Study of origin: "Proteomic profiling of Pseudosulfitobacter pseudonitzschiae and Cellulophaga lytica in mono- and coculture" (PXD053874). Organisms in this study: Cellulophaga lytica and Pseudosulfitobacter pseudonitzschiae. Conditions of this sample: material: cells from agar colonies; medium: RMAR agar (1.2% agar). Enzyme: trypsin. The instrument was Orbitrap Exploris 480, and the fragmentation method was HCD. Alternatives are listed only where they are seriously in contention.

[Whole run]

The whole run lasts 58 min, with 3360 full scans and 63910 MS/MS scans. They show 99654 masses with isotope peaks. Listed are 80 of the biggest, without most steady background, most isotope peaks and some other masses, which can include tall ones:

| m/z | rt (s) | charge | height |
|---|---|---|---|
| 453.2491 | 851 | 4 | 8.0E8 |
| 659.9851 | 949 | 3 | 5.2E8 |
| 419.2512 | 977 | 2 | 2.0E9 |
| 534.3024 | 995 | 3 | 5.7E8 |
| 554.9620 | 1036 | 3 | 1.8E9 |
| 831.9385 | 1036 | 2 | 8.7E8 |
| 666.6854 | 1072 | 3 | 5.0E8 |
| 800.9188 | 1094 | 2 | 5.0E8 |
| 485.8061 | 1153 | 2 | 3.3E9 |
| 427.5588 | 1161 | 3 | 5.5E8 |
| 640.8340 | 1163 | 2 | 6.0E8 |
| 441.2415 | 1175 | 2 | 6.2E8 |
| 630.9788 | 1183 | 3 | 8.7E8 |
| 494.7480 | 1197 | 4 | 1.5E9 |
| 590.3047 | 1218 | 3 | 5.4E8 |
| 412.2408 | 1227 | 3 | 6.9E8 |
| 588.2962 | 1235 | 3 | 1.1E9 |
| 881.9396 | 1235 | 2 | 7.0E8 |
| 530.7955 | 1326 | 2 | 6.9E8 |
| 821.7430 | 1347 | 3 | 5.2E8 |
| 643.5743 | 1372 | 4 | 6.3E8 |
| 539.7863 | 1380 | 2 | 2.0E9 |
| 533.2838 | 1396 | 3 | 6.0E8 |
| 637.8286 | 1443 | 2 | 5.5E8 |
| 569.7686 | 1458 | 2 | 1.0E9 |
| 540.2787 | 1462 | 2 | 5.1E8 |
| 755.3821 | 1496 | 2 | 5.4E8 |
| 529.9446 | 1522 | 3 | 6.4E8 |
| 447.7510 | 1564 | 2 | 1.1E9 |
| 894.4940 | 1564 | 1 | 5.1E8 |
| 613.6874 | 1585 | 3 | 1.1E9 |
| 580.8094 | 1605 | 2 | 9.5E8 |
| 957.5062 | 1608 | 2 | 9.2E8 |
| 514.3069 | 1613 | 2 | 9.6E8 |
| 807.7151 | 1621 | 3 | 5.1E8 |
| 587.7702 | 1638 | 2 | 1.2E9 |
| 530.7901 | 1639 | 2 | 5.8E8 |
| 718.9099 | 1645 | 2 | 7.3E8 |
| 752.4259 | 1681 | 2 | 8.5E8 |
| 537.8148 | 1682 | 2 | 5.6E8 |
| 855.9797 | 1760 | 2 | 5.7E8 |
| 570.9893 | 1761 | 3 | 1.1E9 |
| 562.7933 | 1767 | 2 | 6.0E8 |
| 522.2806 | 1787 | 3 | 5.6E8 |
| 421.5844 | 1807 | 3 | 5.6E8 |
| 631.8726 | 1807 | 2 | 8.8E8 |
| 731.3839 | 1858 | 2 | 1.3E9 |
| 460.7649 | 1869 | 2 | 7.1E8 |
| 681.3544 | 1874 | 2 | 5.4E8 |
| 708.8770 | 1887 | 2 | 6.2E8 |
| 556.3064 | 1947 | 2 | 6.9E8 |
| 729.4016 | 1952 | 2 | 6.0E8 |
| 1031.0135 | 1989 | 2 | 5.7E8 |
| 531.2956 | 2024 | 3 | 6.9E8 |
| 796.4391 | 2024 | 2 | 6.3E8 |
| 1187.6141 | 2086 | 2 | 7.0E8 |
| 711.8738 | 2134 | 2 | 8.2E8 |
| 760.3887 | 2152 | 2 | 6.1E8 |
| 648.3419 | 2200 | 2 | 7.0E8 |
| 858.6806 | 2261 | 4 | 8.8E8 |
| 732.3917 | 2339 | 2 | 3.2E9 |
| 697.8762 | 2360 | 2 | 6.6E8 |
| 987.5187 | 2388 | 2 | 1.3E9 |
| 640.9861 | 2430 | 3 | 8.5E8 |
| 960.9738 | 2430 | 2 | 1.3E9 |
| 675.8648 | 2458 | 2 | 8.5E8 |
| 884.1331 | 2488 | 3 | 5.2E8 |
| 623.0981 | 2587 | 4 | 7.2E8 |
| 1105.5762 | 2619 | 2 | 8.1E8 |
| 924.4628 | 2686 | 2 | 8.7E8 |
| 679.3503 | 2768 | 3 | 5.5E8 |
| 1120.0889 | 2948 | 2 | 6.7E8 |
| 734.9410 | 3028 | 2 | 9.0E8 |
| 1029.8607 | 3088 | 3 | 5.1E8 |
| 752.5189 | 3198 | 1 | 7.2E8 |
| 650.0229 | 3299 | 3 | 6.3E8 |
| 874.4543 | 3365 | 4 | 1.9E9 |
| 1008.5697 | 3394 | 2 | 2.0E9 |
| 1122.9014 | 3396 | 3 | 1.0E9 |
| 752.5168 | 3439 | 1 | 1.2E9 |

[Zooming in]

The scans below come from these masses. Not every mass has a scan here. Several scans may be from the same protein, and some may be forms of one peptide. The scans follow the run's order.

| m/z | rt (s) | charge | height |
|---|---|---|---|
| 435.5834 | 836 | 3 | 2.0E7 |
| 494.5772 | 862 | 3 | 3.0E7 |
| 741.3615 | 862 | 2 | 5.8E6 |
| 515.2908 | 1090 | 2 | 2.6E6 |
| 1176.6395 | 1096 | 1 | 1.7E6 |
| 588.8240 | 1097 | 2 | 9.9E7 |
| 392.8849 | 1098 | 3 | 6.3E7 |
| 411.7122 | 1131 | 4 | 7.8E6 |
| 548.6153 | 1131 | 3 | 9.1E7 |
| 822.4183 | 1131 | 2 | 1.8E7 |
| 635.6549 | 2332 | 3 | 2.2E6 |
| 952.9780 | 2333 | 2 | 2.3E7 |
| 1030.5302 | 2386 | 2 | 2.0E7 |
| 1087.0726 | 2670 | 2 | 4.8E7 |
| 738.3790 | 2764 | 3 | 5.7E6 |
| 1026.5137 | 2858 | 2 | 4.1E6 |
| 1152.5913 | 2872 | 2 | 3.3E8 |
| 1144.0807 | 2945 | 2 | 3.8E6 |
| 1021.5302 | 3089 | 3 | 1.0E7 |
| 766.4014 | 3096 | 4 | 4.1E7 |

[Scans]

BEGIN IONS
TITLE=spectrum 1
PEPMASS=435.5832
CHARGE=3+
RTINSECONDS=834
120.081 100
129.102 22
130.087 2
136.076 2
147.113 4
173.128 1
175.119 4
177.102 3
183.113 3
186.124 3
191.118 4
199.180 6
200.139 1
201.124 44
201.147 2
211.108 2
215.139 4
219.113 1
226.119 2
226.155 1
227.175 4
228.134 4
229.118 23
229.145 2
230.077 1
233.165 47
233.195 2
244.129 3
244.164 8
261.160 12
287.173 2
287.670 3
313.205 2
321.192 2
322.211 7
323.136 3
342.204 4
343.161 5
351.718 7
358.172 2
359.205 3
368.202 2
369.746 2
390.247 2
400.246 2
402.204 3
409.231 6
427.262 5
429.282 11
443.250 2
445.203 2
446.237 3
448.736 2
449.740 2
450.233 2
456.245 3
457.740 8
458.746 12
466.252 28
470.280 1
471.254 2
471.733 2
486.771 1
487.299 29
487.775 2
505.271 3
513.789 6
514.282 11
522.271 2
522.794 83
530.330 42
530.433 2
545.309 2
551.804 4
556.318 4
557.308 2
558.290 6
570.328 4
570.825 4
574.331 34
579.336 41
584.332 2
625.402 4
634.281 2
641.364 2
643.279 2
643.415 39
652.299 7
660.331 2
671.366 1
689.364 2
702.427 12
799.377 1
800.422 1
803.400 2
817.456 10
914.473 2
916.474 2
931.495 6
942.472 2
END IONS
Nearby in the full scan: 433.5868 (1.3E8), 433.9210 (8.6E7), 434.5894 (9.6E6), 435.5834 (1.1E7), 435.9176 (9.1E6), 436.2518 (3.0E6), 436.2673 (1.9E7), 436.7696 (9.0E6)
Peaks accounted for:
| m/z | ion |
|---|---|
| 147.113 | y(1) |
| 390.247 | y(3) |
| 487.299 | y(4) |
| 574.331 | y(5) |
| 287.670 | y(5)^2 |
| 702.427 | y(6) |
| 351.718 | y(6)^2 |
| 817.456 | y(7) |
| 409.231 | y(7)^2 |
| 931.495 | y(8) |
| 466.252 | y(8)^2 |
| 522.794 | y(9)^2 |
| 579.336 | y(10)^2 |
| 261.160 | b(2) |
| 129.102 | y(1)-18 |
| 130.087 | y(1)-17 |
| 556.318 | y(5)-18 |
| 557.308 | y(5)-17 |
| 914.473 | y(8)-17 |
| 457.740 | y(8)-17^2 |
| 513.789 | y(9)-18^2 |
| 514.282 | y(9)-17^2 |
| 570.328 | y(10)-18^2 |
| 570.825 | y(10)-17^2 |
| 470.280 | b(4)-18 |
| 449.740 | b(8)-17^2 |
| 233.165 | a(2) |
| 199.180 | int(LL-28) |
| 200.139 | int(LN-28) |
| 227.175 | int(LL) |
| 228.134 | int(LN) |
| 230.077 | int(ND) |
| 244.129 | int(DK) |
| 343.161 | int(LND) |
| 358.172 | int(NDK) |
| 445.203 | int(NDKS) |
| 456.245 | int(LLND) |
| 471.254 | int(LNDK) |
| 120.081 | imm(F) |
Match: FLLNDKSPSRK
Probability correct: 99%
Protein: Isocitrate dehydrogenase [NADP] (Celly_0015, F0RFA8)
Further peaks fit a co-eluting peptide: DLLTGKPK (2+), giving b(2) 229.118, y(2) 244.164, b(3) 342.204, y(4) 429.282, b(4) 443.250, y(5) 530.330, y(6) 643.415

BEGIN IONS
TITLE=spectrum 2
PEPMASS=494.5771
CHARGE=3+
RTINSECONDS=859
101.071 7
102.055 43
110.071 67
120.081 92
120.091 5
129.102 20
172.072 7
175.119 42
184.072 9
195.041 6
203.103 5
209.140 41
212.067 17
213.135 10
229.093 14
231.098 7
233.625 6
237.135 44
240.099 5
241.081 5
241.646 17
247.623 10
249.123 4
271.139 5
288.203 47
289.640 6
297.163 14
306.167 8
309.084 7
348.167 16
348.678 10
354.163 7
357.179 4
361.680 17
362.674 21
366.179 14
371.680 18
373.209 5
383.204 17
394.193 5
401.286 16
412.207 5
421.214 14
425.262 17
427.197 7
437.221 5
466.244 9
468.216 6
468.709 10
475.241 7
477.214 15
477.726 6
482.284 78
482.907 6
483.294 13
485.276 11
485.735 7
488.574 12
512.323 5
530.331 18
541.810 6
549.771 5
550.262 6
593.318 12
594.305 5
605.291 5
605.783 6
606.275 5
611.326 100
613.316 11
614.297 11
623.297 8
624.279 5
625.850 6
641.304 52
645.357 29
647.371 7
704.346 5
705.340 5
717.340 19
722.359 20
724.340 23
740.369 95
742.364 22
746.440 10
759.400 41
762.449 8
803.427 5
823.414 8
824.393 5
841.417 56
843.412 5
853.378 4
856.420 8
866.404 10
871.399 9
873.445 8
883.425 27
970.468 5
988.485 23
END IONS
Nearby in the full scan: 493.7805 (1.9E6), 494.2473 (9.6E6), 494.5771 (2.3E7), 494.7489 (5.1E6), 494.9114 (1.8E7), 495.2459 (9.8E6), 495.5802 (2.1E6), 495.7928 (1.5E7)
Peaks accounted for:
| m/z | ion |
|---|---|
| 175.119 | y(1) |
| 288.203 | y(2) |
| 425.262 | y(3) |
| 213.135 | y(3)^2 |
| 482.284 | y(4) |
| 241.646 | y(4)^2 |
| 611.326 | y(5) |
| 306.167 | y(5)^2 |
| 740.369 | y(6) |
| 841.417 | y(7) |
| 421.214 | y(7)^2 |
| 988.485 | y(8) |
| 623.297 | y(10)^2 |
| 237.135 | b(2) |
| 366.179 | b(3) |
| 247.623 | b(4)^2 |
| 641.304 | b(5) |
| 371.680 | b(6)^2 |
| 871.399 | b(7) |
| 593.318 | y(5)-18 |
| 594.305 | y(5)-17 |
| 297.163 | y(5)-18^2 |
| 722.359 | y(6)-18 |
| 361.680 | y(6)-18^2 |
| 823.414 | y(7)-18 |
| 824.393 | y(7)-17 |
| 412.207 | y(7)-18^2 |
| 970.468 | y(8)-18 |
| 549.771 | y(9)-18^2 |
| 550.262 | y(9)-17^2 |
| 614.297 | y(10)-18^2 |
| 348.167 | b(3)-18 |
| 477.214 | b(4)-17 |
| 624.279 | b(5)-17 |
| 724.340 | b(6)-18 |
| 362.674 | b(6)-18^2 |
| 853.378 | b(7)-18 |
| 427.197 | b(7)-18^2 |
| 209.140 | a(2) |
| 488.574 | p-18^3 |
| 203.103 | int(TE-28) |
| 231.098 | int(TE) |
| 249.123 | int(FT) |
| 357.179 | int(VEQ) |
| 101.071 | imm(Q) |
| 102.055 | imm(E) |
| 110.071 | imm(H) |
| 120.081 | imm(F) |
Match: HVEQFTEEGHLR
Probability correct: 99%
Protein: Isocitrate dehydrogenase [NADP] (Celly_0015, F0RFA8)
Further peaks fit a co-eluting peptide: NNNDEILR (2+), giving b(2) 229.093, y(3) 401.286, y(4) 530.331, y(5) 645.357, y(6) 759.400, y(7) 873.445

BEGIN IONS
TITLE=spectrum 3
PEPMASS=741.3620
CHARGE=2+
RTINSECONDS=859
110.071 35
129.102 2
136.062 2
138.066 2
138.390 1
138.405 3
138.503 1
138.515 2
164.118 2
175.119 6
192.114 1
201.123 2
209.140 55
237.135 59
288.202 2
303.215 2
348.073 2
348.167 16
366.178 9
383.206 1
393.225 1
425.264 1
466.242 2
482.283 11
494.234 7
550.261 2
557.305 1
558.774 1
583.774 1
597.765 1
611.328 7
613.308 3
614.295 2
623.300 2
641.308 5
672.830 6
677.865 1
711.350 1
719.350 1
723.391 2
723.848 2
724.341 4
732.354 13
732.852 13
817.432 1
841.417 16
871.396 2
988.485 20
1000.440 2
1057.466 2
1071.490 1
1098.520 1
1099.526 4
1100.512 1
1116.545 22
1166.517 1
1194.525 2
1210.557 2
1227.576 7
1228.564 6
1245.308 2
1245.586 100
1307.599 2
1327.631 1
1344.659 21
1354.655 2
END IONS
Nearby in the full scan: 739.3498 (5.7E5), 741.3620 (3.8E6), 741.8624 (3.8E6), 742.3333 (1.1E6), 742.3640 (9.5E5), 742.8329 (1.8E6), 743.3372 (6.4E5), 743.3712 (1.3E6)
Same neutral mass as scan 2, in a different charge state and at about the same time. Recurring here: scan 2's y(1), y(2), y(3), y(4), y(5), y(7), y(8) and y(10)^2.
Peaks accounted for:
| m/z | ion |
|---|---|
| 175.119 | y(1) |
| 288.202 | y(2) |
| 425.264 | y(3) |
| 482.283 | y(4) |
| 611.328 | y(5) |
| 841.417 | y(7) |
| 988.485 | y(8) |
| 1116.545 | y(9) |
| 558.774 | y(9)^2 |
| 1245.586 | y(10) |
| 623.300 | y(10)^2 |
| 1344.659 | y(11) |
| 672.830 | y(11)^2 |
| 237.135 | b(2) |
| 366.178 | b(3) |
| 494.234 | b(4) |
| 641.308 | b(5) |
| 871.396 | b(7) |
| 1000.440 | b(8) |
| 1057.466 | b(9) |
| 1194.525 | b(10) |
| 597.765 | b(10)^2 |
| 1307.599 | b(11) |
| 1098.520 | y(9)-18 |
| 1099.526 | y(9)-17 |
| 550.261 | y(9)-17^2 |
| 1227.576 | y(10)-18 |
| 1228.564 | y(10)-17 |
| 614.295 | y(10)-18^2 |
| 1327.631 | y(11)-17 |
| 348.167 | b(3)-18 |
| 724.341 | b(6)-18 |
| 209.140 | a(2) |
| 466.242 | a(4) |
| 613.308 | a(5) |
| 1166.517 | a(10) |
| 732.354 | p-18^2 |
| 732.852 | p-17^2 |
| 110.071 | imm(H) |
Match: HVEQFTEEGHLR
Probability correct: 99%
Protein: Isocitrate dehydrogenase [NADP] (Celly_0015, F0RFA8)

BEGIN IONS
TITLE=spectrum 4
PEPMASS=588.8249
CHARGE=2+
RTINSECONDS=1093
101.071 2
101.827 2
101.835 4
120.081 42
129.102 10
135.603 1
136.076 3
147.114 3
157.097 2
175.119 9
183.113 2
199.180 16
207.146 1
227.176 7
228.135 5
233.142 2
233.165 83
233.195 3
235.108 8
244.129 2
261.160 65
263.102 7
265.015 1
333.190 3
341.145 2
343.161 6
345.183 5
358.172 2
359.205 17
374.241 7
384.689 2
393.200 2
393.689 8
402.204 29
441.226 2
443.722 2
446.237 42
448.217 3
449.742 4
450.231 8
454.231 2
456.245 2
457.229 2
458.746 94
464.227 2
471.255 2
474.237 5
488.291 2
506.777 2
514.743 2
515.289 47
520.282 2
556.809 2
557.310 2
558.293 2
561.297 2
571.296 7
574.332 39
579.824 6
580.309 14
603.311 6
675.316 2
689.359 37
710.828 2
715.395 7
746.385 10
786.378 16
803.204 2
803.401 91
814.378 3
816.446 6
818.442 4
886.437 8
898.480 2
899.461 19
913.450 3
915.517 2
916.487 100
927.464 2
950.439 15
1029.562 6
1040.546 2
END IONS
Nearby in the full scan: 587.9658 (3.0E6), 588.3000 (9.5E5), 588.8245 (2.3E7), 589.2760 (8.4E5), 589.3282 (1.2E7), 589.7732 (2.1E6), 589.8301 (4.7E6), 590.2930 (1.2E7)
Against scan 1, this peptide measures about 128.09 Da lighter. The peaks in common include that scan's b(2). Moved by the same mass, divided by the ion's charge: scan 1's y(4) to 359.205 (y(3) here), y(5) to 446.237 (y(4) here), y(6) to 574.332 (y(5) here), y(7) to 689.359 (y(6) here), y(7)^2 to 345.183 (y(6)^2 here).
Peaks accounted for:
| m/z | ion |
|---|---|
| 175.119 | y(1) |
| 359.205 | y(3) |
| 446.237 | y(4) |
| 574.332 | y(5) |
| 689.359 | y(6) |
| 345.183 | y(6)^2 |
| 803.401 | y(7) |
| 402.204 | y(7)^2 |
| 916.487 | y(8) |
| 458.746 | y(8)^2 |
| 1029.562 | y(9) |
| 515.289 | y(9)^2 |
| 261.160 | b(2) |
| 374.241 | b(3) |
| 488.291 | b(4) |
| 603.311 | b(5) |
| 818.442 | b(7) |
| 557.310 | y(5)-17 |
| 786.378 | y(7)-17 |
| 393.200 | y(7)-18^2 |
| 393.689 | y(7)-17^2 |
| 899.461 | y(8)-17 |
| 450.231 | y(8)-17^2 |
| 506.777 | y(9)-17^2 |
| 449.742 | b(8)-17^2 |
| 233.165 | a(2) |
| 580.309 | p-17^2 |
| 228.135 | int(LN) |
| 244.129 | int(DK) |
| 343.161 | int(LND) |
| 358.172 | int(NDK) |
| 456.245 | int(LLND) |
| 471.255 | int(LNDK) |
| 120.081 | imm(F) |
Match: FLLNDKSPSR
Probability correct: 99%
Protein: Isocitrate dehydrogenase [NADP] (Celly_0015, F0RFA8)
Further peaks fit a co-eluting peptide: IIGM[Oxidation]GGALDSAR (2+), giving b(2) 227.176, y(3) 333.190, y(4) 448.217, y(5) 561.297, y(8) 746.385, y(10) 950.439

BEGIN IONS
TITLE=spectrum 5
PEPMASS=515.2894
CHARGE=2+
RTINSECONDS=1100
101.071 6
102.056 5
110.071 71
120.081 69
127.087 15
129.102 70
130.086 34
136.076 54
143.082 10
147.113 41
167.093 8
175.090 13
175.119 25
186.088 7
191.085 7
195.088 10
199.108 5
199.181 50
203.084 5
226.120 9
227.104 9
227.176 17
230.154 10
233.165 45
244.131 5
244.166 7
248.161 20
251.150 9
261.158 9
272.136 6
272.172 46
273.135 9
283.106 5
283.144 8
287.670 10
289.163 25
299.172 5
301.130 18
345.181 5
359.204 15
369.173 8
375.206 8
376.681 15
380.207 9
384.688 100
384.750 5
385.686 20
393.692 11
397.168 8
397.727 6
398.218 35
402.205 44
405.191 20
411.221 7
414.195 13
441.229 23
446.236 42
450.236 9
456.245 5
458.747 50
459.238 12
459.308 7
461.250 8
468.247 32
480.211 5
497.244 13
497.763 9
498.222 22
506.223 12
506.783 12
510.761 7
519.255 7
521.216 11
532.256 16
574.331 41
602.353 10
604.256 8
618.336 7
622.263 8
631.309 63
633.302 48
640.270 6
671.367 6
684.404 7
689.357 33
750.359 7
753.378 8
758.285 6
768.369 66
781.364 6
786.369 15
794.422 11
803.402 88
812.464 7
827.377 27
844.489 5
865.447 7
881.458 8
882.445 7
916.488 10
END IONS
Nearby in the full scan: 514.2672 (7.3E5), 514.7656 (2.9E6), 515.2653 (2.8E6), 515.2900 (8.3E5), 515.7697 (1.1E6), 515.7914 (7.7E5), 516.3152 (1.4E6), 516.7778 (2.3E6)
Compared with scan 4, this peptide measures about 147.07 Da lighter. Recurring here: that scan's y(4), y(5), y(6), y(6)^2, y(7), y(7)^2, y(8) and y(8)^2. Shifted by that mass: scan 4's b(3) to 227.176 (b(2) here), b(5) to 456.245 (b(4) here), b(7) to 671.367 (b(6) here).
Peaks accounted for:
| m/z | ion |
|---|---|
| 175.119 | y(1) |
| 359.204 | y(3) |
| 446.236 | y(4) |
| 574.331 | y(5) |
| 287.670 | y(5)^2 |
| 689.357 | y(6) |
| 345.181 | y(6)^2 |
| 803.402 | y(7) |
| 402.205 | y(7)^2 |
| 916.488 | y(8) |
| 458.747 | y(8)^2 |
| 227.176 | b(2) |
| 456.245 | b(4) |
| 671.367 | b(6) |
| 786.369 | y(7)-17 |
| 393.692 | y(7)-17^2 |
| 450.236 | y(8)-17^2 |
| 199.181 | a(2) |
Match: LLNDKSPSR
Probability correct: 99%
Protein: Isocitrate dehydrogenase [NADP] (Celly_0015, F0RFA8)

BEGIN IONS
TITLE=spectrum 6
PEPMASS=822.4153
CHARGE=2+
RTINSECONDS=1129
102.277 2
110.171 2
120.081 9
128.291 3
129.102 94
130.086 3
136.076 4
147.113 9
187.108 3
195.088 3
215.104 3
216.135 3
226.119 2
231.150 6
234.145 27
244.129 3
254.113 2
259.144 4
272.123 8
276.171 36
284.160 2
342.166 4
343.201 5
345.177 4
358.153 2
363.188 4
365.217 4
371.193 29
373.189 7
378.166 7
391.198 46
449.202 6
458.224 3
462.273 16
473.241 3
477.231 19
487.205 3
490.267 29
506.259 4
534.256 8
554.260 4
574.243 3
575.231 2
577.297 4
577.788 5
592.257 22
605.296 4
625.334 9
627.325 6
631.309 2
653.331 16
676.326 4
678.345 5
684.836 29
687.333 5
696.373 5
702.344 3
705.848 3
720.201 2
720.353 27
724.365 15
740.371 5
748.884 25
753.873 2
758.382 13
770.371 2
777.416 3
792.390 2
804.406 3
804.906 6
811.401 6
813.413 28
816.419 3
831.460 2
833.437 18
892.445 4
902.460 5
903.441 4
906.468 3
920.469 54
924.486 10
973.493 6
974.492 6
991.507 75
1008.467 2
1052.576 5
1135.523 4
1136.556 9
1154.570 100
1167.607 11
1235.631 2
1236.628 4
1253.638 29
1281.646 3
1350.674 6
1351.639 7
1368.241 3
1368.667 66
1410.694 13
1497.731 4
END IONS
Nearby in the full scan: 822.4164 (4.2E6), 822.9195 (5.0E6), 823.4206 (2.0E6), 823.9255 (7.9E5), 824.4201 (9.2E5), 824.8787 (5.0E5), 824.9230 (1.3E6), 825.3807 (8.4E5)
Peaks accounted for:
| m/z | ion |
|---|---|
| 147.113 | y(1) |
| 234.145 | y(2) |
| 363.188 | y(3) |
| 477.231 | y(4) |
| 592.257 | y(5) |
| 720.353 | y(6) |
| 833.437 | y(7) |
| 920.469 | y(8) |
| 991.507 | y(9) |
| 1154.570 | y(10) |
| 577.788 | y(10)^2 |
| 1253.638 | y(11) |
| 627.325 | y(11)^2 |
| 1368.667 | y(12) |
| 684.836 | y(12)^2 |
| 748.884 | y(13)^2 |
| 276.171 | b(2) |
| 391.198 | b(3) |
| 490.267 | b(4) |
| 653.331 | b(5) |
| 724.365 | b(6) |
| 811.401 | b(7) |
| 924.486 | b(8) |
| 1052.576 | b(9) |
| 1167.607 | b(10) |
| 1281.646 | b(11) |
| 1410.694 | b(12) |
| 705.848 | b(12)^2 |
| 1497.731 | b(13) |
| 129.102 | y(1)-18 |
| 130.086 | y(1)-17 |
| 216.135 | y(2)-18 |
| 345.177 | y(3)-18 |
| 574.243 | y(5)-18 |
| 575.231 | y(5)-17 |
| 702.344 | y(6)-18 |
| 902.460 | y(8)-18 |
| 903.441 | y(8)-17 |
| 973.493 | y(9)-18 |
| 1136.556 | y(10)-18 |
| 1235.631 | y(11)-18 |
| 1351.639 | y(12)-17 |
| 676.326 | y(12)-17^2 |
| 259.144 | b(2)-17 |
| 373.189 | b(3)-18 |
| 473.241 | b(4)-17 |
| 906.468 | b(8)-18 |
| 462.273 | a(4) |
| 625.334 | a(5) |
| 696.373 | a(6) |
| 813.413 | p-18^2 |
| 187.108 | int(DV-28) |
| 215.104 | int(DV) |
| 244.129 | int(KD) |
| 343.201 | int(KDV) |
| 378.166 | int(DVY) |
| 449.202 | int(DVYA) |
| 506.259 | int(KDVY) |
| 120.081 | imm(F) |
| 136.076 | imm(Y) |
| 974.492 | y(9)-18+i |
Match: FKDVYASLKDNESK
Probability correct: 90%
Protein: Isocitrate dehydrogenase [NADP] (Celly_0015, F0RFA8)

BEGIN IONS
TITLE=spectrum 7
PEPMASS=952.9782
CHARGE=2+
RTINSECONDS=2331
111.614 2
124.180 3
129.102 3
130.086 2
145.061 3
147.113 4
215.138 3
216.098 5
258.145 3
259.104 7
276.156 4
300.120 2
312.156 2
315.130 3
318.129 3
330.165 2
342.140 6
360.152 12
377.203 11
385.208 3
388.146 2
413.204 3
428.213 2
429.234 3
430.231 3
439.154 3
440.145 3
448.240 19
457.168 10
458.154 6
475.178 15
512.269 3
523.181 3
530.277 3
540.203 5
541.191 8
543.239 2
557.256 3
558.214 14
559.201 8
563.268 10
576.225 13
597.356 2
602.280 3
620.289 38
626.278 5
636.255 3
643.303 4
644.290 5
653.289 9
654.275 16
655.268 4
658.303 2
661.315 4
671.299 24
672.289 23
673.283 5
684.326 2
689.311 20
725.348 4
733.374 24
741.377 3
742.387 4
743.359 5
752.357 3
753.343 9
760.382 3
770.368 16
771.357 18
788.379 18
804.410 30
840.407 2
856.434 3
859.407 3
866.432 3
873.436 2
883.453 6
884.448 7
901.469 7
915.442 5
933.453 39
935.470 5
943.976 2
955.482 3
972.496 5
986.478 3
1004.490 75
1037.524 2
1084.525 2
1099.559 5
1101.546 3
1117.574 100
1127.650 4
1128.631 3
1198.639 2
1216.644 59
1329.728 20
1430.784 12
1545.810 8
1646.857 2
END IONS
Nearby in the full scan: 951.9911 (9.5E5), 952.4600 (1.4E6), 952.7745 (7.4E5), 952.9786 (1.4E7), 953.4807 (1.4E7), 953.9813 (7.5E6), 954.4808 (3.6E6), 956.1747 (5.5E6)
Peaks accounted for:
| m/z | ion |
|---|---|
| 147.113 | y(1) |
| 276.156 | y(2) |
| 377.203 | y(3) |
| 448.240 | y(4) |
| 563.268 | y(5) |
| 620.289 | y(6) |
| 733.374 | y(7) |
| 804.410 | y(8) |
| 933.453 | y(9) |
| 1004.490 | y(10) |
| 1117.574 | y(11) |
| 1216.644 | y(12) |
| 1329.728 | y(13) |
| 1430.784 | y(14) |
| 1545.810 | y(15) |
| 1646.857 | y(16) |
| 145.061 | b(2) |
| 259.104 | b(3) |
| 360.152 | b(4) |
| 475.178 | b(5) |
| 576.225 | b(6) |
| 689.311 | b(7) |
| 788.379 | b(8) |
| 901.469 | b(9) |
| 972.496 | b(10) |
| 1101.546 | b(11) |
| 129.102 | y(1)-18 |
| 130.086 | y(1)-17 |
| 258.145 | y(2)-18 |
| 430.231 | y(4)-18 |
| 602.280 | y(6)-18 |
| 915.442 | y(9)-18 |
| 986.478 | y(10)-18 |
| 1099.559 | y(11)-18 |
| 1198.639 | y(12)-18 |
| 342.140 | b(4)-18 |
| 457.168 | b(5)-18 |
| 458.154 | b(5)-17 |
| 558.214 | b(6)-18 |
| 559.201 | b(6)-17 |
| 671.299 | b(7)-18 |
| 672.289 | b(7)-17 |
| 770.368 | b(8)-18 |
| 771.357 | b(8)-17 |
| 883.453 | b(9)-18 |
| 955.482 | b(10)-17 |
| 1084.525 | b(11)-17 |
| 661.315 | a(7) |
| 760.382 | a(8) |
| 943.976 | p-18^2 |
| 215.138 | int(TL) |
| 216.098 | int(NT) |
| 300.120 | int(TDT-18) |
| 312.156 | int(DTL-18) |
| 318.129 | int(TDT) |
| 330.165 | int(DTL) |
| 385.208 | int(LAEA) |
| 388.146 | int(GNTD) |
| 429.234 | int(DTLV) |
Match: SGNTDTLVLAEALGDATEK
Probability correct: 99%
Protein: Isocitrate dehydrogenase [NADP] (Celly_0015, F0RFA8)

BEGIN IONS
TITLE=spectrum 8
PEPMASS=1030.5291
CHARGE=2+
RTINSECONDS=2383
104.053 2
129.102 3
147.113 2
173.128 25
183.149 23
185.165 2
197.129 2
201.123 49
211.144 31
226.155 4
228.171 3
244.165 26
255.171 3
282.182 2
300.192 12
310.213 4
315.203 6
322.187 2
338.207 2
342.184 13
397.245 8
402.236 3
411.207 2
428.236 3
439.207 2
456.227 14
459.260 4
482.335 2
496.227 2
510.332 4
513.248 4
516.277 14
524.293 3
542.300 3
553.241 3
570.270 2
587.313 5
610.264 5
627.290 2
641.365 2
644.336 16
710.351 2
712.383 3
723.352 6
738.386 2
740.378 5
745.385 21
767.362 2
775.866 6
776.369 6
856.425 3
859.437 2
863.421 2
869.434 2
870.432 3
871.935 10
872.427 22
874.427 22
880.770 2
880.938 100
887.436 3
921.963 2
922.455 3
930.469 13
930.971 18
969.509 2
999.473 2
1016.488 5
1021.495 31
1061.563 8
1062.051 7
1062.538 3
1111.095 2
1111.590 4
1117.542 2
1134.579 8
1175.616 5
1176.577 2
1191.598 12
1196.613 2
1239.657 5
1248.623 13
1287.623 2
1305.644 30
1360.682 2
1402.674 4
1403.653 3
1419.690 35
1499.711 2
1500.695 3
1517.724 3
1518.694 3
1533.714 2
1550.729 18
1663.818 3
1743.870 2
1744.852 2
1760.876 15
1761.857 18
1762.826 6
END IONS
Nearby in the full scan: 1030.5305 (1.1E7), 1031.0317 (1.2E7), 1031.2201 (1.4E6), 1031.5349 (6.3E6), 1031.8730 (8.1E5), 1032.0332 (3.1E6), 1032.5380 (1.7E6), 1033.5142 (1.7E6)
Peaks accounted for:
| m/z | ion |
|---|---|
| 147.113 | y(1) |
| 244.165 | y(2) |
| 315.203 | y(3) |
| 402.236 | y(4) |
| 459.260 | y(5) |
| 516.277 | y(6) |
| 587.313 | y(7) |
| 644.336 | y(8) |
| 745.385 | y(9) |
| 874.427 | y(10) |
| 1021.495 | y(11) |
| 1134.579 | y(12) |
| 1191.598 | y(13) |
| 1248.623 | y(14) |
| 1305.644 | y(15) |
| 1419.690 | y(16) |
| 710.351 | y(16)^2 |
| 1550.729 | y(17) |
| 775.866 | y(17)^2 |
| 1663.818 | y(18) |
| 1760.876 | y(19) |
| 880.938 | y(19)^2 |
| 930.469 | y(20)^2 |
| 201.123 | b(2) |
| 300.192 | b(3) |
| 397.245 | b(4) |
| 510.332 | b(5) |
| 641.365 | b(6) |
| 129.102 | y(1)-18 |
| 226.155 | y(2)-18 |
| 1117.542 | y(12)-17 |
| 1287.623 | y(15)-18 |
| 1533.714 | y(17)-17 |
| 767.362 | y(17)-17^2 |
| 871.935 | y(19)-18^2 |
| 872.427 | y(19)-17^2 |
| 921.963 | y(20)-17^2 |
| 282.182 | b(3)-18 |
| 738.386 | b(7)-17 |
| 173.128 | a(2) |
| 482.335 | a(5) |
| 183.149 | int(PL-28) |
| 197.129 | int(VP) |
| 211.144 | int(PL) |
| 310.213 | int(IVP) |
| 342.184 | int(PLM) |
| 456.227 | int(PLMN) |
| 513.248 | int(PLMNG) |
| 570.270 | int(PLMNGG) |
| 104.053 | imm(M) |
| 776.369 | y(17)^2+i |
| 930.971 | y(20)^2+i |
Match: SIVPLMNGGGLFETGAGGSAPK
Probability correct: 99%
Protein: Isocitrate dehydrogenase [NADP] (Celly_0015, F0RFA8)

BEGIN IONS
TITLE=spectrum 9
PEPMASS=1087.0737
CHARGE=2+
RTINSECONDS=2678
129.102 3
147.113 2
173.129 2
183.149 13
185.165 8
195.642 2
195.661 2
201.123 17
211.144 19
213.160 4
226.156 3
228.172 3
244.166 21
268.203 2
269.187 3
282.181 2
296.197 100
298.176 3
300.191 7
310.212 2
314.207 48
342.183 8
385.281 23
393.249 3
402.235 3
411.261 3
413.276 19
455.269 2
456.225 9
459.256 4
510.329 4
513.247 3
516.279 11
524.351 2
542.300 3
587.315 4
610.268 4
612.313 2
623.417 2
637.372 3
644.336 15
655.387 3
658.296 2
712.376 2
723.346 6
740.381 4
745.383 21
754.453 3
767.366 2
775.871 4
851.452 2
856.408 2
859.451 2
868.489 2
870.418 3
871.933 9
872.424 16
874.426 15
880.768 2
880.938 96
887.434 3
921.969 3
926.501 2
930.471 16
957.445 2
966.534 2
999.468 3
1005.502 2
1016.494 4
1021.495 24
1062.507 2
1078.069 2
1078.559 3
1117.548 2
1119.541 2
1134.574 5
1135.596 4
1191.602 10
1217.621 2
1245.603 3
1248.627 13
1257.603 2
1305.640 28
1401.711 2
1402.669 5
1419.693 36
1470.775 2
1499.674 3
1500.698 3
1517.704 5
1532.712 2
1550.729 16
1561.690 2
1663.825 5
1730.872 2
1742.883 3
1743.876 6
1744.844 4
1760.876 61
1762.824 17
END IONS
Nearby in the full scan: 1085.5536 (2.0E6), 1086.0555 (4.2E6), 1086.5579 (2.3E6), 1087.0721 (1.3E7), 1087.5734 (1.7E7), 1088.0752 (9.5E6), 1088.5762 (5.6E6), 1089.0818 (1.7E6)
Against scan 8, the neutral mass is about 113.09 Da heavier. Shared peaks include that scan's y(15), y(16), y(17), y(17)^2, y(18), y(19), y(19)^2 and y(20)^2. Moved by the same mass: scan 8's b(2) to 314.207 (b(3) here), b(3) to 413.276 (b(4) here), b(4) to 510.329 (b(5) here), b(5) to 623.417 (b(6) here), b(6) to 754.453 (b(7) here).
Peaks accounted for:
| m/z | ion |
|---|---|
| 147.113 | y(1) |
| 244.166 | y(2) |
| 402.235 | y(4) |
| 459.256 | y(5) |
| 516.279 | y(6) |
| 587.315 | y(7) |
| 644.336 | y(8) |
| 745.383 | y(9) |
| 874.426 | y(10) |
| 1021.495 | y(11) |
| 1134.574 | y(12) |
| 1191.602 | y(13) |
| 1248.627 | y(14) |
| 1305.640 | y(15) |
| 1419.693 | y(16) |
| 1550.729 | y(17) |
| 775.871 | y(17)^2 |
| 1663.825 | y(18) |
| 1760.876 | y(19) |
| 880.938 | y(19)^2 |
| 930.471 | y(20)^2 |
| 201.123 | b(2) |
| 314.207 | b(3) |
| 413.276 | b(4) |
| 510.329 | b(5) |
| 623.417 | b(6) |
| 754.453 | b(7) |
| 868.489 | b(8) |
| 129.102 | y(1)-18 |
| 226.156 | y(2)-18 |
| 298.176 | y(3)-17 |
| 856.408 | y(10)-18 |
| 1117.548 | y(12)-17 |
| 1402.669 | y(16)-17 |
| 1532.712 | y(17)-18 |
| 871.933 | y(19)-18^2 |
| 872.424 | y(19)-17^2 |
| 296.197 | b(3)-18 |
| 173.129 | a(2) |
| 385.281 | a(4) |
| 1078.069 | p-18^2 |
| 1078.559 | p-17^2 |
| 183.149 | int(PL-28) |
| 185.165 | int(IV-28) |
| 211.144 | int(PL) |
| 213.160 | int(IV) |
| 282.181 | int(SIV-18) |
| 300.191 | int(SIV) |
| 310.212 | int(IVP) |
| 342.183 | int(PLM) |
| 456.225 | int(PLMN) |
| 513.247 | int(PLMNG) |
Match: LSIVPLMNGGGLFETGAGGSAPK
Probability correct: 99%
Protein: Isocitrate dehydrogenase [NADP] (Celly_0015, F0RFA8)

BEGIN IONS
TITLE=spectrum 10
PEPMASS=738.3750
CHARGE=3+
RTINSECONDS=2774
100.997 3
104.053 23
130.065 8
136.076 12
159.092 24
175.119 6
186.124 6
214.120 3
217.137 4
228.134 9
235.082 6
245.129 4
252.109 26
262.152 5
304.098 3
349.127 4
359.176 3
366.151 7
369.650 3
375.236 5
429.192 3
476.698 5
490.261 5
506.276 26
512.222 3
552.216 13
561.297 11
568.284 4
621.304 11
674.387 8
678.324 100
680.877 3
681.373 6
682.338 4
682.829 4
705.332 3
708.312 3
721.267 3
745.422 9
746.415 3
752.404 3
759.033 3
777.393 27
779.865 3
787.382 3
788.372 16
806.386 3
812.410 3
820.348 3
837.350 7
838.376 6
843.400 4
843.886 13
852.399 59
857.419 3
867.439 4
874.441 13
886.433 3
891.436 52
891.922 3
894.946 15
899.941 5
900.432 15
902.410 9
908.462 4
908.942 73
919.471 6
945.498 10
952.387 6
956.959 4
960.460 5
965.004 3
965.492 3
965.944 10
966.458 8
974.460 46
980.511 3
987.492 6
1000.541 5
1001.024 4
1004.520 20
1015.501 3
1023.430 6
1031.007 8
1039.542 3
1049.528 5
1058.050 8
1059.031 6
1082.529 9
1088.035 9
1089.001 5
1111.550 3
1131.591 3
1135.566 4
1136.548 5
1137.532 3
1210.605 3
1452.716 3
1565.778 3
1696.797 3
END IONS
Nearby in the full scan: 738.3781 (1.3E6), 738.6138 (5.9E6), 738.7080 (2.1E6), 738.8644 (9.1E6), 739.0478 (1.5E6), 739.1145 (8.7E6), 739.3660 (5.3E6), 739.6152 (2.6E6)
Peaks accounted for:
| m/z | ion |
|---|---|
| 490.261 | y(4) |
| 561.297 | y(5) |
| 674.387 | y(6) |
| 745.422 | y(7) |
| 945.498 | y(9) |
| 1131.591 | y(10) |
| 429.192 | b(4) |
| 705.332 | b(6) |
| 806.386 | b(7) |
| 919.471 | b(8) |
| 1082.529 | b(9) |
| 788.372 | b(7)-18 |
| 974.460 | b(17)-18^2 |
| 136.076 | imm(Y) |
| 159.092 | imm(W) |
Match: GSHFYLTLYWAEALANQTK
Probability correct: 99%
Protein: Isocitrate dehydrogenase [NADP] (Celly_0015, F0RFA8)
Further peaks fit a co-eluting peptide: NHNGEWVDAIARPDQLMINVGDMLSR (4+), giving y(1) 175.119, b(2) 252.109, y(2) 262.152, b(3) 366.151, y(3) 375.236, y(4) 506.276, b(5) 552.216, y(5) 621.304, y(6) 678.324, y(7) 777.393, y(8) 891.436, b(8) 952.387, y(9) 1004.520, b(9) 1023.430, y(10) 1135.566

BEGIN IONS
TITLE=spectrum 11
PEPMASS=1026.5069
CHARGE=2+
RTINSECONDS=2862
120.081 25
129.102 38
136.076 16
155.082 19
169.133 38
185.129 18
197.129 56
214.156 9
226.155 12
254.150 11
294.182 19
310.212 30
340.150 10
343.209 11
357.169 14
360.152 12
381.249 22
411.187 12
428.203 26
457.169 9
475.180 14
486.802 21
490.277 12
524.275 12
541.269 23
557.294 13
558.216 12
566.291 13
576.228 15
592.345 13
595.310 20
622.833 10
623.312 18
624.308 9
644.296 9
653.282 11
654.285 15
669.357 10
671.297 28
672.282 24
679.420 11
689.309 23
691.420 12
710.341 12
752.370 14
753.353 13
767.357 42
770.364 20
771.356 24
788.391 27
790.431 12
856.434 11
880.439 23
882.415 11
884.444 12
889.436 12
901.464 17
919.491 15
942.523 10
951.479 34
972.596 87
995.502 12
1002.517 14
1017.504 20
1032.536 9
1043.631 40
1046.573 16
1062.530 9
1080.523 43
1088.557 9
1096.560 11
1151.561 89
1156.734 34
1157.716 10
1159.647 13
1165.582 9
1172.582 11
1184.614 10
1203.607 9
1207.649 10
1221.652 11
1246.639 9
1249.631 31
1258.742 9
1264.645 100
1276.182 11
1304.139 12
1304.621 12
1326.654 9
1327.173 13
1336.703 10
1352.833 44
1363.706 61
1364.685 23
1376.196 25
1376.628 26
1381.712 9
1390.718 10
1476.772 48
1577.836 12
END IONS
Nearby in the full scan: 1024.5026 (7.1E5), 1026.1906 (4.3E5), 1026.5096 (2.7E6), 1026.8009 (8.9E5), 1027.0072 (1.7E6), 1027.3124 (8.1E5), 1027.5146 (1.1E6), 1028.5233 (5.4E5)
Compared with scan 7, this peptide measures about 147.06 Da heavier. The peaks in common include that scan's b(4), b(5), b(6), b(7) and b(9). Moved by the same mass: that scan's y(4) to 595.310 (y(5) here), y(5) to 710.341 (y(6) here), y(6) to 767.357 (y(7) here), y(7) to 880.439 (y(8) here), y(8) to 951.479 (y(9) here).
Peaks accounted for:
| m/z | ion |
|---|---|
| 294.182 | y(2) |
| 524.275 | y(4) |
| 595.310 | y(5) |
| 710.341 | y(6) |
| 767.357 | y(7) |
| 880.439 | y(8) |
| 951.479 | y(9) |
| 1080.523 | y(10) |
| 1151.561 | y(11) |
| 1264.645 | y(12) |
| 1363.706 | y(13) |
| 1577.836 | y(15) |
| 360.152 | b(4) |
| 475.180 | b(5) |
| 576.228 | b(6) |
| 689.309 | b(7) |
| 901.464 | b(9) |
| 1172.582 | b(12) |
| 1246.639 | y(12)-18 |
| 624.308 | y(12)-17^2 |
| 457.169 | b(5)-18 |
| 558.216 | b(6)-18 |
| 671.297 | b(7)-18 |
| 672.282 | b(7)-17 |
| 770.364 | b(8)-18 |
| 771.356 | b(8)-17 |
| 884.444 | b(9)-17 |
| 1017.504 | p-18^2 |
| 185.129 | int(LA) |
| 120.081 | imm(F) |
Match: SGNTDTLVLAEALGDATEKF
Probability correct: 90%
Protein: Isocitrate dehydrogenase [NADP] (Celly_0015, F0RFA8)

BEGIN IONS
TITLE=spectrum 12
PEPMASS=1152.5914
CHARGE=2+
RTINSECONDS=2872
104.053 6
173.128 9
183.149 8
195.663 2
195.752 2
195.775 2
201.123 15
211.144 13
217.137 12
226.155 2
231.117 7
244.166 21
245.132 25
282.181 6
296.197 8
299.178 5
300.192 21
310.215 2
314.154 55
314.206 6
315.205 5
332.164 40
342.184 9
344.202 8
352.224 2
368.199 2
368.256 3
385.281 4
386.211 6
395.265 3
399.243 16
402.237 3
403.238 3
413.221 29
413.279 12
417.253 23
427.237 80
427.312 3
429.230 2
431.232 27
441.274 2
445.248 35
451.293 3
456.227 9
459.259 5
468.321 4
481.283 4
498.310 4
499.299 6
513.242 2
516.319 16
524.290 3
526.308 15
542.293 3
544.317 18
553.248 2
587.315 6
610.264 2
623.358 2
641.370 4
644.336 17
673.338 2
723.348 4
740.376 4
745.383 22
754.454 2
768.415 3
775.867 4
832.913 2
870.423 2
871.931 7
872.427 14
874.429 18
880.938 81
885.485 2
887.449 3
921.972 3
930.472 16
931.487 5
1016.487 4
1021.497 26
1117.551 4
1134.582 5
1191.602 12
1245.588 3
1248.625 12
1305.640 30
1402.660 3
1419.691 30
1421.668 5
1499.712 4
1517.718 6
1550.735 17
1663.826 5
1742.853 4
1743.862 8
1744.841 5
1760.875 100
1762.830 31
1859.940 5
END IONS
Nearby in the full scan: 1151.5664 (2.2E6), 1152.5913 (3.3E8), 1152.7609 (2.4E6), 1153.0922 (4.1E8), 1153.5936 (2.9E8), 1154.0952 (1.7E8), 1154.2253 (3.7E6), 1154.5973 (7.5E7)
Relative to scan 9, the neutral mass is about 131.04 Da heavier. Recurring here: that scan's y(15), y(16), y(17), y(17)^2, y(18), y(19), y(19)^2 and y(20)^2. Shifted by that mass: that scan's b(2) to 332.164 (b(3) here), b(3) to 445.248 (b(4) here), b(4) to 544.317 (b(5) here), b(5) to 641.370 (b(6) here), b(6) to 754.454 (b(7) here).
Peaks accounted for:
| m/z | ion |
|---|---|
| 244.166 | y(2) |
| 315.205 | y(3) |
| 402.237 | y(4) |
| 459.259 | y(5) |
| 587.315 | y(7) |
| 644.336 | y(8) |
| 745.383 | y(9) |
| 874.429 | y(10) |
| 1021.497 | y(11) |
| 1134.582 | y(12) |
| 1191.602 | y(13) |
| 1248.625 | y(14) |
| 1305.640 | y(15) |
| 1419.691 | y(16) |
| 1550.735 | y(17) |
| 775.867 | y(17)^2 |
| 1663.826 | y(18) |
| 1760.875 | y(19) |
| 880.938 | y(19)^2 |
| 1859.940 | y(20) |
| 930.472 | y(20)^2 |
| 245.132 | b(2) |
| 332.164 | b(3) |
| 445.248 | b(4) |
| 544.317 | b(5) |
| 641.370 | b(6) |
| 754.454 | b(7) |
| 885.485 | b(8) |
| 226.155 | y(2)-18 |
| 1117.551 | y(12)-17 |
| 1402.660 | y(16)-17 |
| 1742.853 | y(19)-18 |
| 1743.862 | y(19)-17 |
| 871.931 | y(19)-18^2 |
| 872.427 | y(19)-17^2 |
| 314.154 | b(3)-18 |
| 427.237 | b(4)-18 |
| 526.308 | b(5)-18 |
| 623.358 | b(6)-18 |
| 217.137 | a(2) |
| 417.253 | a(4) |
| 516.319 | a(5) |
| 173.128 | int(LS-28) |
| 183.149 | int(PL-28) |
| 201.123 | int(LS) |
| 211.144 | int(PL) |
| 282.181 | int(SIV-18) |
| 296.197 | int(LSI-18) |
| 300.192 | int(SIV) |
| 310.215 | int(IVP) |
| 314.206 | int(LSI) |
| 342.184 | int(PLM) |
| 413.279 | int(LSIV) |
| 456.227 | int(PLMN) |
| 104.053 | imm(M) |
Match: MLSIVPLMNGGGLFETGAGGSAPK
Probability correct: 99%
Protein: Isocitrate dehydrogenase [NADP] (Celly_0015, F0RFA8)

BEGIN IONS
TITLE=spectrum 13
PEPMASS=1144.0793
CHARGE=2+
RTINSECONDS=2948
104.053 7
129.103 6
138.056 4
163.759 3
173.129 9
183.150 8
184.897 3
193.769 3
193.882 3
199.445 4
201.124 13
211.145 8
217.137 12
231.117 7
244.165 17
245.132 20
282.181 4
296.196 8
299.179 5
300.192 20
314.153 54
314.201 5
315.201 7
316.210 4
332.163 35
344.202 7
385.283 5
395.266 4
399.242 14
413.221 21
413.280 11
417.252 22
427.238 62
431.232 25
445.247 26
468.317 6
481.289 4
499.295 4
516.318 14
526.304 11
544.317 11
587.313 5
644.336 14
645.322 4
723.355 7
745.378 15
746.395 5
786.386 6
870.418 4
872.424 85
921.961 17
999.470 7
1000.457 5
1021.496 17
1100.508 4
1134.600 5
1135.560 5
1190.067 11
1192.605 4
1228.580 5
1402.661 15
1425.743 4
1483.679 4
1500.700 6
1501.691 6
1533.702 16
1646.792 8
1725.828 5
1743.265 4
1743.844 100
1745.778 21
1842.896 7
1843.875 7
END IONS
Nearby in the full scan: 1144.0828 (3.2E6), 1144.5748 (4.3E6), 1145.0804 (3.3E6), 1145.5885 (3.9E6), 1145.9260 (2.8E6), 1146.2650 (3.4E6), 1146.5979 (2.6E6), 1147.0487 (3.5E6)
Compared with scan 12, this peptide measures about 17.02 Da lighter. Shared peaks include scan 12's b(4), b(5), y(2), y(3), y(7), y(8), y(9) and y(11). Shifted by that mass, divided by the ion's charge: that scan's y(16) to 1402.661, y(17) to 1533.702, y(18) to 1646.792, y(19) to 1743.844, y(19)^2 to 872.424.
Peaks accounted for:
| m/z | ion |
|---|---|
| 244.165 | y(2) |
| 315.201 | y(3) |
| 587.313 | y(7) |
| 644.336 | y(8) |
| 745.378 | y(9) |
| 1021.496 | y(11) |
| 1402.661 | y(16) |
| 1533.702 | y(17) |
| 1646.792 | y(18) |
| 1743.844 | y(19) |
| 872.424 | y(19)^2 |
| 1842.896 | y(20) |
| 921.961 | y(20)^2 |
| 245.132 | b(2) |
| 332.163 | b(3) |
| 445.247 | b(4) |
| 544.317 | b(5) |
| 129.103 | y(1)-18 |
| 1725.828 | y(19)-18 |
| 314.153 | b(3)-18 |
| 427.238 | b(4)-18 |
| 526.304 | b(5)-18 |
| 217.137 | a(2) |
| 417.252 | a(4) |
| 516.318 | a(5) |
| 1135.560 | p-17^2 |
| 173.129 | int(LS-28) |
| 183.150 | int(PL-28) |
| 201.124 | int(LS) |
| 211.145 | int(PL) |
| 282.181 | int(SIV-18) |
| 300.192 | int(SIV) |
| 104.053 | imm(M) |
Match: MLSIVPLMN[Ammonia-loss]GGGLFETGAGGSAPK
Probability correct: 70%
Protein: Isocitrate dehydrogenase [NADP] (Celly_0015, F0RFA8), if the peptide is right

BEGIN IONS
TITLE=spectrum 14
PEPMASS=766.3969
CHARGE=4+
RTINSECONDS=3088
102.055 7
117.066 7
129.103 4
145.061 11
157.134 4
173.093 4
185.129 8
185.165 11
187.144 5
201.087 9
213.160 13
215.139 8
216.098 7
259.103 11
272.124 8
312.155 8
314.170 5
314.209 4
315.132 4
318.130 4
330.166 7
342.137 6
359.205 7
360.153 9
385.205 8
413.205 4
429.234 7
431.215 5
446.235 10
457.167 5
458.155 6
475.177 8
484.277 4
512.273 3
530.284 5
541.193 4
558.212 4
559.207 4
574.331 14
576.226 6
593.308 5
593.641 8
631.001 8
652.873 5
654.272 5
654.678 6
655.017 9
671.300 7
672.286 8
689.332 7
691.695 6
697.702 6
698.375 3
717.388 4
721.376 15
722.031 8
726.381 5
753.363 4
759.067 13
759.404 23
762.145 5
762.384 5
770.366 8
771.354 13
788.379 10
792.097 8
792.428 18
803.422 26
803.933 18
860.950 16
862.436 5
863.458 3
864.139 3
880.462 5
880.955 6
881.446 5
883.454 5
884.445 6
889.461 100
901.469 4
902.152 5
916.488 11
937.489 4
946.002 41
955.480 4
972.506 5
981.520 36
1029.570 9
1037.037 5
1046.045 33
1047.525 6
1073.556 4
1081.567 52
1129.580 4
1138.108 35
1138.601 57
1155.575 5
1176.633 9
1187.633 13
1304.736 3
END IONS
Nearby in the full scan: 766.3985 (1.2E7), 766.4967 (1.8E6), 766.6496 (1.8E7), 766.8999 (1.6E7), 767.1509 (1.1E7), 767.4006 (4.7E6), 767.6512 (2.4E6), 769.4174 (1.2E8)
Compared with scan 11, this peptide measures about 1010.56 Da heavier. Shared peaks include that scan's b(4), b(5), b(6) and b(9). Shifted by that mass: scan 11's y(2) to 1304.736 (y(11) here).
Peaks accounted for:
| m/z | ion |
|---|---|
| 359.205 | y(3) |
| 446.235 | y(4) |
| 574.331 | y(5) |
| 916.488 | y(8) |
| 1029.570 | y(9) |
| 1176.633 | y(10) |
| 1304.736 | y(11) |
| 652.873 | y(11)^2 |
| 717.388 | y(12)^2 |
| 512.273 | y(13)^3 |
| 803.422 | y(14)^2 |
| 860.950 | y(15)^2 |
| 889.461 | y(16)^2 |
| 593.308 | y(16)^3 |
| 946.002 | y(17)^2 |
| 631.001 | y(17)^3 |
| 981.520 | y(18)^2 |
| 654.678 | y(18)^3 |
| 1046.045 | y(19)^2 |
| 697.702 | y(19)^3 |
| 1081.567 | y(20)^2 |
| 721.376 | y(20)^3 |
| 1138.108 | y(21)^2 |
| 759.067 | y(21)^3 |
| 792.097 | y(22)^3 |
| 863.458 | y(24)^3 |
| 145.061 | b(2) |
| 259.103 | b(3) |
| 360.153 | b(4) |
| 475.177 | b(5) |
| 576.226 | b(6) |
| 788.379 | b(8) |
| 901.469 | b(9) |
| 972.506 | b(10) |
| 1187.633 | b(23)^2 |
| 759.404 | y(13)-17^2 |
| 880.462 | y(16)-18^2 |
| 880.955 | y(16)-17^2 |
| 937.489 | y(17)-17^2 |
| 1037.037 | y(19)-18^2 |
| 1129.580 | y(21)-17^2 |
| 342.137 | b(4)-18 |
| 457.167 | b(5)-18 |
| 458.155 | b(5)-17 |
| 558.212 | b(6)-18 |
| 559.207 | b(6)-17 |
| 671.300 | b(7)-18 |
| 672.286 | b(7)-17 |
| 770.366 | b(8)-18 |
| 771.354 | b(8)-17 |
| 883.454 | b(9)-18 |
| 884.445 | b(9)-17 |
| 955.480 | b(10)-17 |
| 1155.575 | b(12)-17 |
| 117.066 | a(2) |
| 762.145 | p-17^4 |
| 157.134 | int(LA-28) |
| 173.093 | int(AT) |
| 185.129 | int(LA) |
| 185.165 | int(LV-28) |
| 187.144 | int(TL-28) |
| 201.087 | int(AE) |
| 213.160 | int(LV) |
| 215.139 | int(TL) |
| 216.098 | int(NT) |
| 272.124 | int(AEA) |
| 312.155 | int(DTL-18) |
| 314.170 | int(LAE) |
| 314.209 | int(TLV) |
| 318.130 | int(TDT) |
| 330.166 | int(DTL) |
| 429.234 | int(DTLV) |
| 431.215 | int(TDTL) |
| 102.055 | imm(E) |
| 593.641 | y(16)^3+i |
| 655.017 | y(18)^3+i |
| 792.428 | y(22)^3+i |
| 1138.601 | y(21)^2+i |
Match: SGNTDTLVLAEALGDATEKFLLNDKSPSR
Probability correct: 99%
Protein: Isocitrate dehydrogenase [NADP] (Celly_0015, F0RFA8)

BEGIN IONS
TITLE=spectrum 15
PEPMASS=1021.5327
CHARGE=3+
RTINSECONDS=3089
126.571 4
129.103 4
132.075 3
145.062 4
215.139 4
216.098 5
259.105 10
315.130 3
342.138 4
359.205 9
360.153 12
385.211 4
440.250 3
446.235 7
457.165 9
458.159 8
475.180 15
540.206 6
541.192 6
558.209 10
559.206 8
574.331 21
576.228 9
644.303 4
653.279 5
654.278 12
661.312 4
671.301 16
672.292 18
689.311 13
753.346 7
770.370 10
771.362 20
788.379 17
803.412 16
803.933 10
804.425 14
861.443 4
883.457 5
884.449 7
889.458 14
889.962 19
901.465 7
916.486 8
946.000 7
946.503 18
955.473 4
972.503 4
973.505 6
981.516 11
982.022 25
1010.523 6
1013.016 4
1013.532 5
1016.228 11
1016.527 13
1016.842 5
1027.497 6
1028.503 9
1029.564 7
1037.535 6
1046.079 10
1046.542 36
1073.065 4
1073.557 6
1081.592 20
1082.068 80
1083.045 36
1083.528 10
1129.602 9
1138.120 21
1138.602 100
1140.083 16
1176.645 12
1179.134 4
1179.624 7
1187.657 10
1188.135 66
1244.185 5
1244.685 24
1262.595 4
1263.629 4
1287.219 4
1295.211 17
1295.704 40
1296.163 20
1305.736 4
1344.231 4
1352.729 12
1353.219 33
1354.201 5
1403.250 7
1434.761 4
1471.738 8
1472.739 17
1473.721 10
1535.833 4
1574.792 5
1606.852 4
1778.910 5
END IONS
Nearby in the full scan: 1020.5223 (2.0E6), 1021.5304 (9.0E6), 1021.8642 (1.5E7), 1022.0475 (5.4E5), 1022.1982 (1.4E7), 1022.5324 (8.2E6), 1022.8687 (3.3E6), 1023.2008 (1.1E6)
Same neutral mass as scan 14, in a different charge state and at about the same time. Shared peaks include scan 14's y(5), y(8), y(9), y(10), y(16)^2, y(17)^2, y(18)^2 and y(21)^2.
Peaks accounted for:
| m/z | ion |
|---|---|
| 359.205 | y(3) |
| 446.235 | y(4) |
| 574.331 | y(5) |
| 803.412 | y(7) |
| 916.486 | y(8) |
| 1029.564 | y(9) |
| 1176.645 | y(10) |
| 889.458 | y(16)^2 |
| 946.000 | y(17)^2 |
| 981.516 | y(18)^2 |
| 1138.120 | y(21)^2 |
| 1244.185 | y(23)^2 |
| 973.505 | y(27)^3 |
| 145.062 | b(2) |
| 259.105 | b(3) |
| 360.153 | b(4) |
| 475.180 | b(5) |
| 576.228 | b(6) |
| 689.311 | b(7) |
| 788.379 | b(8) |
| 901.465 | b(9) |
| 972.503 | b(10) |
| 1037.535 | y(19)-17^2 |
| 1129.602 | y(21)-17^2 |
| 1179.134 | y(22)-17^2 |
| 342.138 | b(4)-18 |
| 457.165 | b(5)-18 |
| 458.159 | b(5)-17 |
| 558.209 | b(6)-18 |
| 559.206 | b(6)-17 |
| 671.301 | b(7)-18 |
| 672.292 | b(7)-17 |
| 770.370 | b(8)-18 |
| 771.362 | b(8)-17 |
| 883.457 | b(9)-18 |
| 884.449 | b(9)-17 |
| 955.473 | b(10)-17 |
| 1083.528 | b(11)-18 |
| 385.211 | int(LAEA) |
| 889.962 | y(16)^2+i |
| 982.022 | y(18)^2+i |
Match: SGNTDTLVLAEALGDATEKFLLNDKSPSR
Probability correct: 99%
Protein: Isocitrate dehydrogenase [NADP] (Celly_0015, F0RFA8)

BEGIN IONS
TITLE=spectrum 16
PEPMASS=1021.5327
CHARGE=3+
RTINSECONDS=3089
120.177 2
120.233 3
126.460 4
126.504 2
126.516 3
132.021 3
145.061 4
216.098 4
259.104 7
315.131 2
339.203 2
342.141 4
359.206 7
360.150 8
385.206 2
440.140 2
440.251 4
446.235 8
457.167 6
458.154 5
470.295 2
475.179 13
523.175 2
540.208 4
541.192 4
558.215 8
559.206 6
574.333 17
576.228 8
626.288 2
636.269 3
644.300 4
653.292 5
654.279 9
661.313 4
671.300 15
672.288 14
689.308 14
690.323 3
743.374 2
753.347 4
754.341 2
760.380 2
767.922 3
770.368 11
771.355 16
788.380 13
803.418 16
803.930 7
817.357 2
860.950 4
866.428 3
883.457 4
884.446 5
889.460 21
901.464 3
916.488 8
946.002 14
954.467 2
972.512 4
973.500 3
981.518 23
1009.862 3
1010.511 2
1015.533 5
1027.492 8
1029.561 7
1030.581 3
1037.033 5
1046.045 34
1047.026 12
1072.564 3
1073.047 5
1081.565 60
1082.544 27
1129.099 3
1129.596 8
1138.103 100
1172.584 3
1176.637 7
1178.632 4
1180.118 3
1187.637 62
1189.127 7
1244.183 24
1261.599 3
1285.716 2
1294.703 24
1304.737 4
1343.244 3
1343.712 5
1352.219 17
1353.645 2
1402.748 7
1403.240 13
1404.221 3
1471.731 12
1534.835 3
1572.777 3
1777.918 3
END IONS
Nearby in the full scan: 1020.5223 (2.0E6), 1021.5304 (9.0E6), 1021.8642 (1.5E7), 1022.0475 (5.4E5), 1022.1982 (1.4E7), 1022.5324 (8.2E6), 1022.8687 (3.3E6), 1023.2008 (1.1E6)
The same precursor as scan 15 and at about the same time. The peaks in common include scan 15's y(8), y(9), y(10), y(16)^2, y(17)^2, y(18)^2, y(21)^2 and y(23)^2.
Peaks accounted for:
| m/z | ion |
|---|---|
| 359.206 | y(3) |
| 446.235 | y(4) |
| 574.333 | y(5) |
| 916.488 | y(8) |
| 1029.561 | y(9) |
| 1176.637 | y(10) |
| 1304.737 | y(11) |
| 1534.835 | y(13) |
| 767.922 | y(13)^2 |
| 860.950 | y(15)^2 |
| 1777.918 | y(16) |
| 889.460 | y(16)^2 |
| 946.002 | y(17)^2 |
| 981.518 | y(18)^2 |
| 1046.045 | y(19)^2 |
| 1081.565 | y(20)^2 |
| 1138.103 | y(21)^2 |
| 1187.637 | y(22)^2 |
| 1244.183 | y(23)^2 |
| 1294.703 | y(24)^2 |
| 1352.219 | y(25)^2 |
| 1402.748 | y(26)^2 |
| 145.061 | b(2) |
| 259.104 | b(3) |
| 360.150 | b(4) |
| 475.179 | b(5) |
| 576.228 | b(6) |
| 689.308 | b(7) |
| 788.380 | b(8) |
| 901.464 | b(9) |
| 972.512 | b(10) |
| 1172.584 | b(12) |
| 1037.033 | y(19)-18^2 |
| 1072.564 | y(20)-18^2 |
| 1073.047 | y(20)-17^2 |
| 1129.099 | y(21)-18^2 |
| 1129.596 | y(21)-17^2 |
| 1178.632 | y(22)-18^2 |
| 1343.712 | y(25)-17^2 |
| 342.141 | b(4)-18 |
| 457.167 | b(5)-18 |
| 458.154 | b(5)-17 |
| 558.215 | b(6)-18 |
| 559.206 | b(6)-17 |
| 671.300 | b(7)-18 |
| 672.288 | b(7)-17 |
| 770.368 | b(8)-18 |
| 771.355 | b(8)-17 |
| 883.457 | b(9)-18 |
| 884.446 | b(9)-17 |
| 661.313 | a(7) |
| 1015.533 | p-18^3 |
| 216.098 | int(NT) |
| 385.206 | int(LAEA) |
| 1403.240 | y(26)^2+i |
Match: SGNTDTLVLAEALGDATEKFLLNDKSPSR
Probability correct: 99%
Protein: Isocitrate dehydrogenase [NADP] (Celly_0015, F0RFA8)
Further peaks fit a co-eluting peptide: LGLSVTPLSFPIGMGYDFK (2+), giving b(5) 470.295, y(7) 817.357, y(9) 1027.492, y(11) 1261.599, y(13) 1471.731, y(14) 1572.777

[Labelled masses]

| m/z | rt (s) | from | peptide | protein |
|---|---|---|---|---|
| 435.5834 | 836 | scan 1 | FLLNDKSPSRK | Isocitrate dehydrogenase [NADP] (F0RFA8) |
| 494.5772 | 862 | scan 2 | HVEQFTEEGHLR | Isocitrate dehydrogenase [NADP] (F0RFA8) |
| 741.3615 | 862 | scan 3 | HVEQFTEEGHLR | Isocitrate dehydrogenase [NADP] (F0RFA8) |
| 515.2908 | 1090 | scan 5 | LLNDKSPSR | Isocitrate dehydrogenase [NADP] (F0RFA8) |
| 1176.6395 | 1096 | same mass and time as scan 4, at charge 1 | FLLNDKSPSR | Isocitrate dehydrogenase [NADP] (F0RFA8) |
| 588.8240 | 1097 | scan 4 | FLLNDKSPSR | Isocitrate dehydrogenase [NADP] (F0RFA8) |
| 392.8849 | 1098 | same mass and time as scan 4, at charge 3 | FLLNDKSPSR | Isocitrate dehydrogenase [NADP] (F0RFA8) |
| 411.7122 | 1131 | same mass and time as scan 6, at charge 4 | FKDVYASLKDNESK | Isocitrate dehydrogenase [NADP] (F0RFA8) |
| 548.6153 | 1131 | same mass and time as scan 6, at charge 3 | FKDVYASLKDNESK | Isocitrate dehydrogenase [NADP] (F0RFA8) |
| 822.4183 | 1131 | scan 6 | FKDVYASLKDNESK | Isocitrate dehydrogenase [NADP] (F0RFA8) |
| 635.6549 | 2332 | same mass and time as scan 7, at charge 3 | SGNTDTLVLAEALGDATEK | Isocitrate dehydrogenase [NADP] (F0RFA8) |
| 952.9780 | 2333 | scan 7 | SGNTDTLVLAEALGDATEK | Isocitrate dehydrogenase [NADP] (F0RFA8) |
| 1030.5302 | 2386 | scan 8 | SIVPLMNGGGLFETGAGGSAPK | Isocitrate dehydrogenase [NADP] (F0RFA8) |
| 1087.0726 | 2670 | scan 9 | LSIVPLMNGGGLFETGAGGSAPK | Isocitrate dehydrogenase [NADP] (F0RFA8) |
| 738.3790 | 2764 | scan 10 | GSHFYLTLYWAEALANQTK | Isocitrate dehydrogenase [NADP] (F0RFA8) |
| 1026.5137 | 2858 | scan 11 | SGNTDTLVLAEALGDATEKF | Isocitrate dehydrogenase [NADP] (F0RFA8) |
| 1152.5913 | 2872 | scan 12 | MLSIVPLMNGGGLFETGAGGSAPK | Isocitrate dehydrogenase [NADP] (F0RFA8) |
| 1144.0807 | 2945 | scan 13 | MLSIVPLMN[Ammonia-loss]GGGLFETGAGGSAPK (uncertain) | Isocitrate dehydrogenase [NADP] (F0RFA8), if the peptide is right |
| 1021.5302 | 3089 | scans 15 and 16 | SGNTDTLVLAEALGDATEKFLLNDKSPSR | Isocitrate dehydrogenase [NADP] (F0RFA8) |
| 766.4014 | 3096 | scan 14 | SGNTDTLVLAEALGDATEKFLLNDKSPSR | Isocitrate dehydrogenase [NADP] (F0RFA8) |

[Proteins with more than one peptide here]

- Scans 1, 2, 3, 4, 5, 6, 7, 8, 9, 10, 11, 12, 14, 15 and 16: 12 peptides of Isocitrate dehydrogenase [NADP] (Celly_0015, F0RFA8). These scans cover residues 561-596, 617-646, 654-672 and 680-693 of its 736 residues. Scan 13 may belong here too.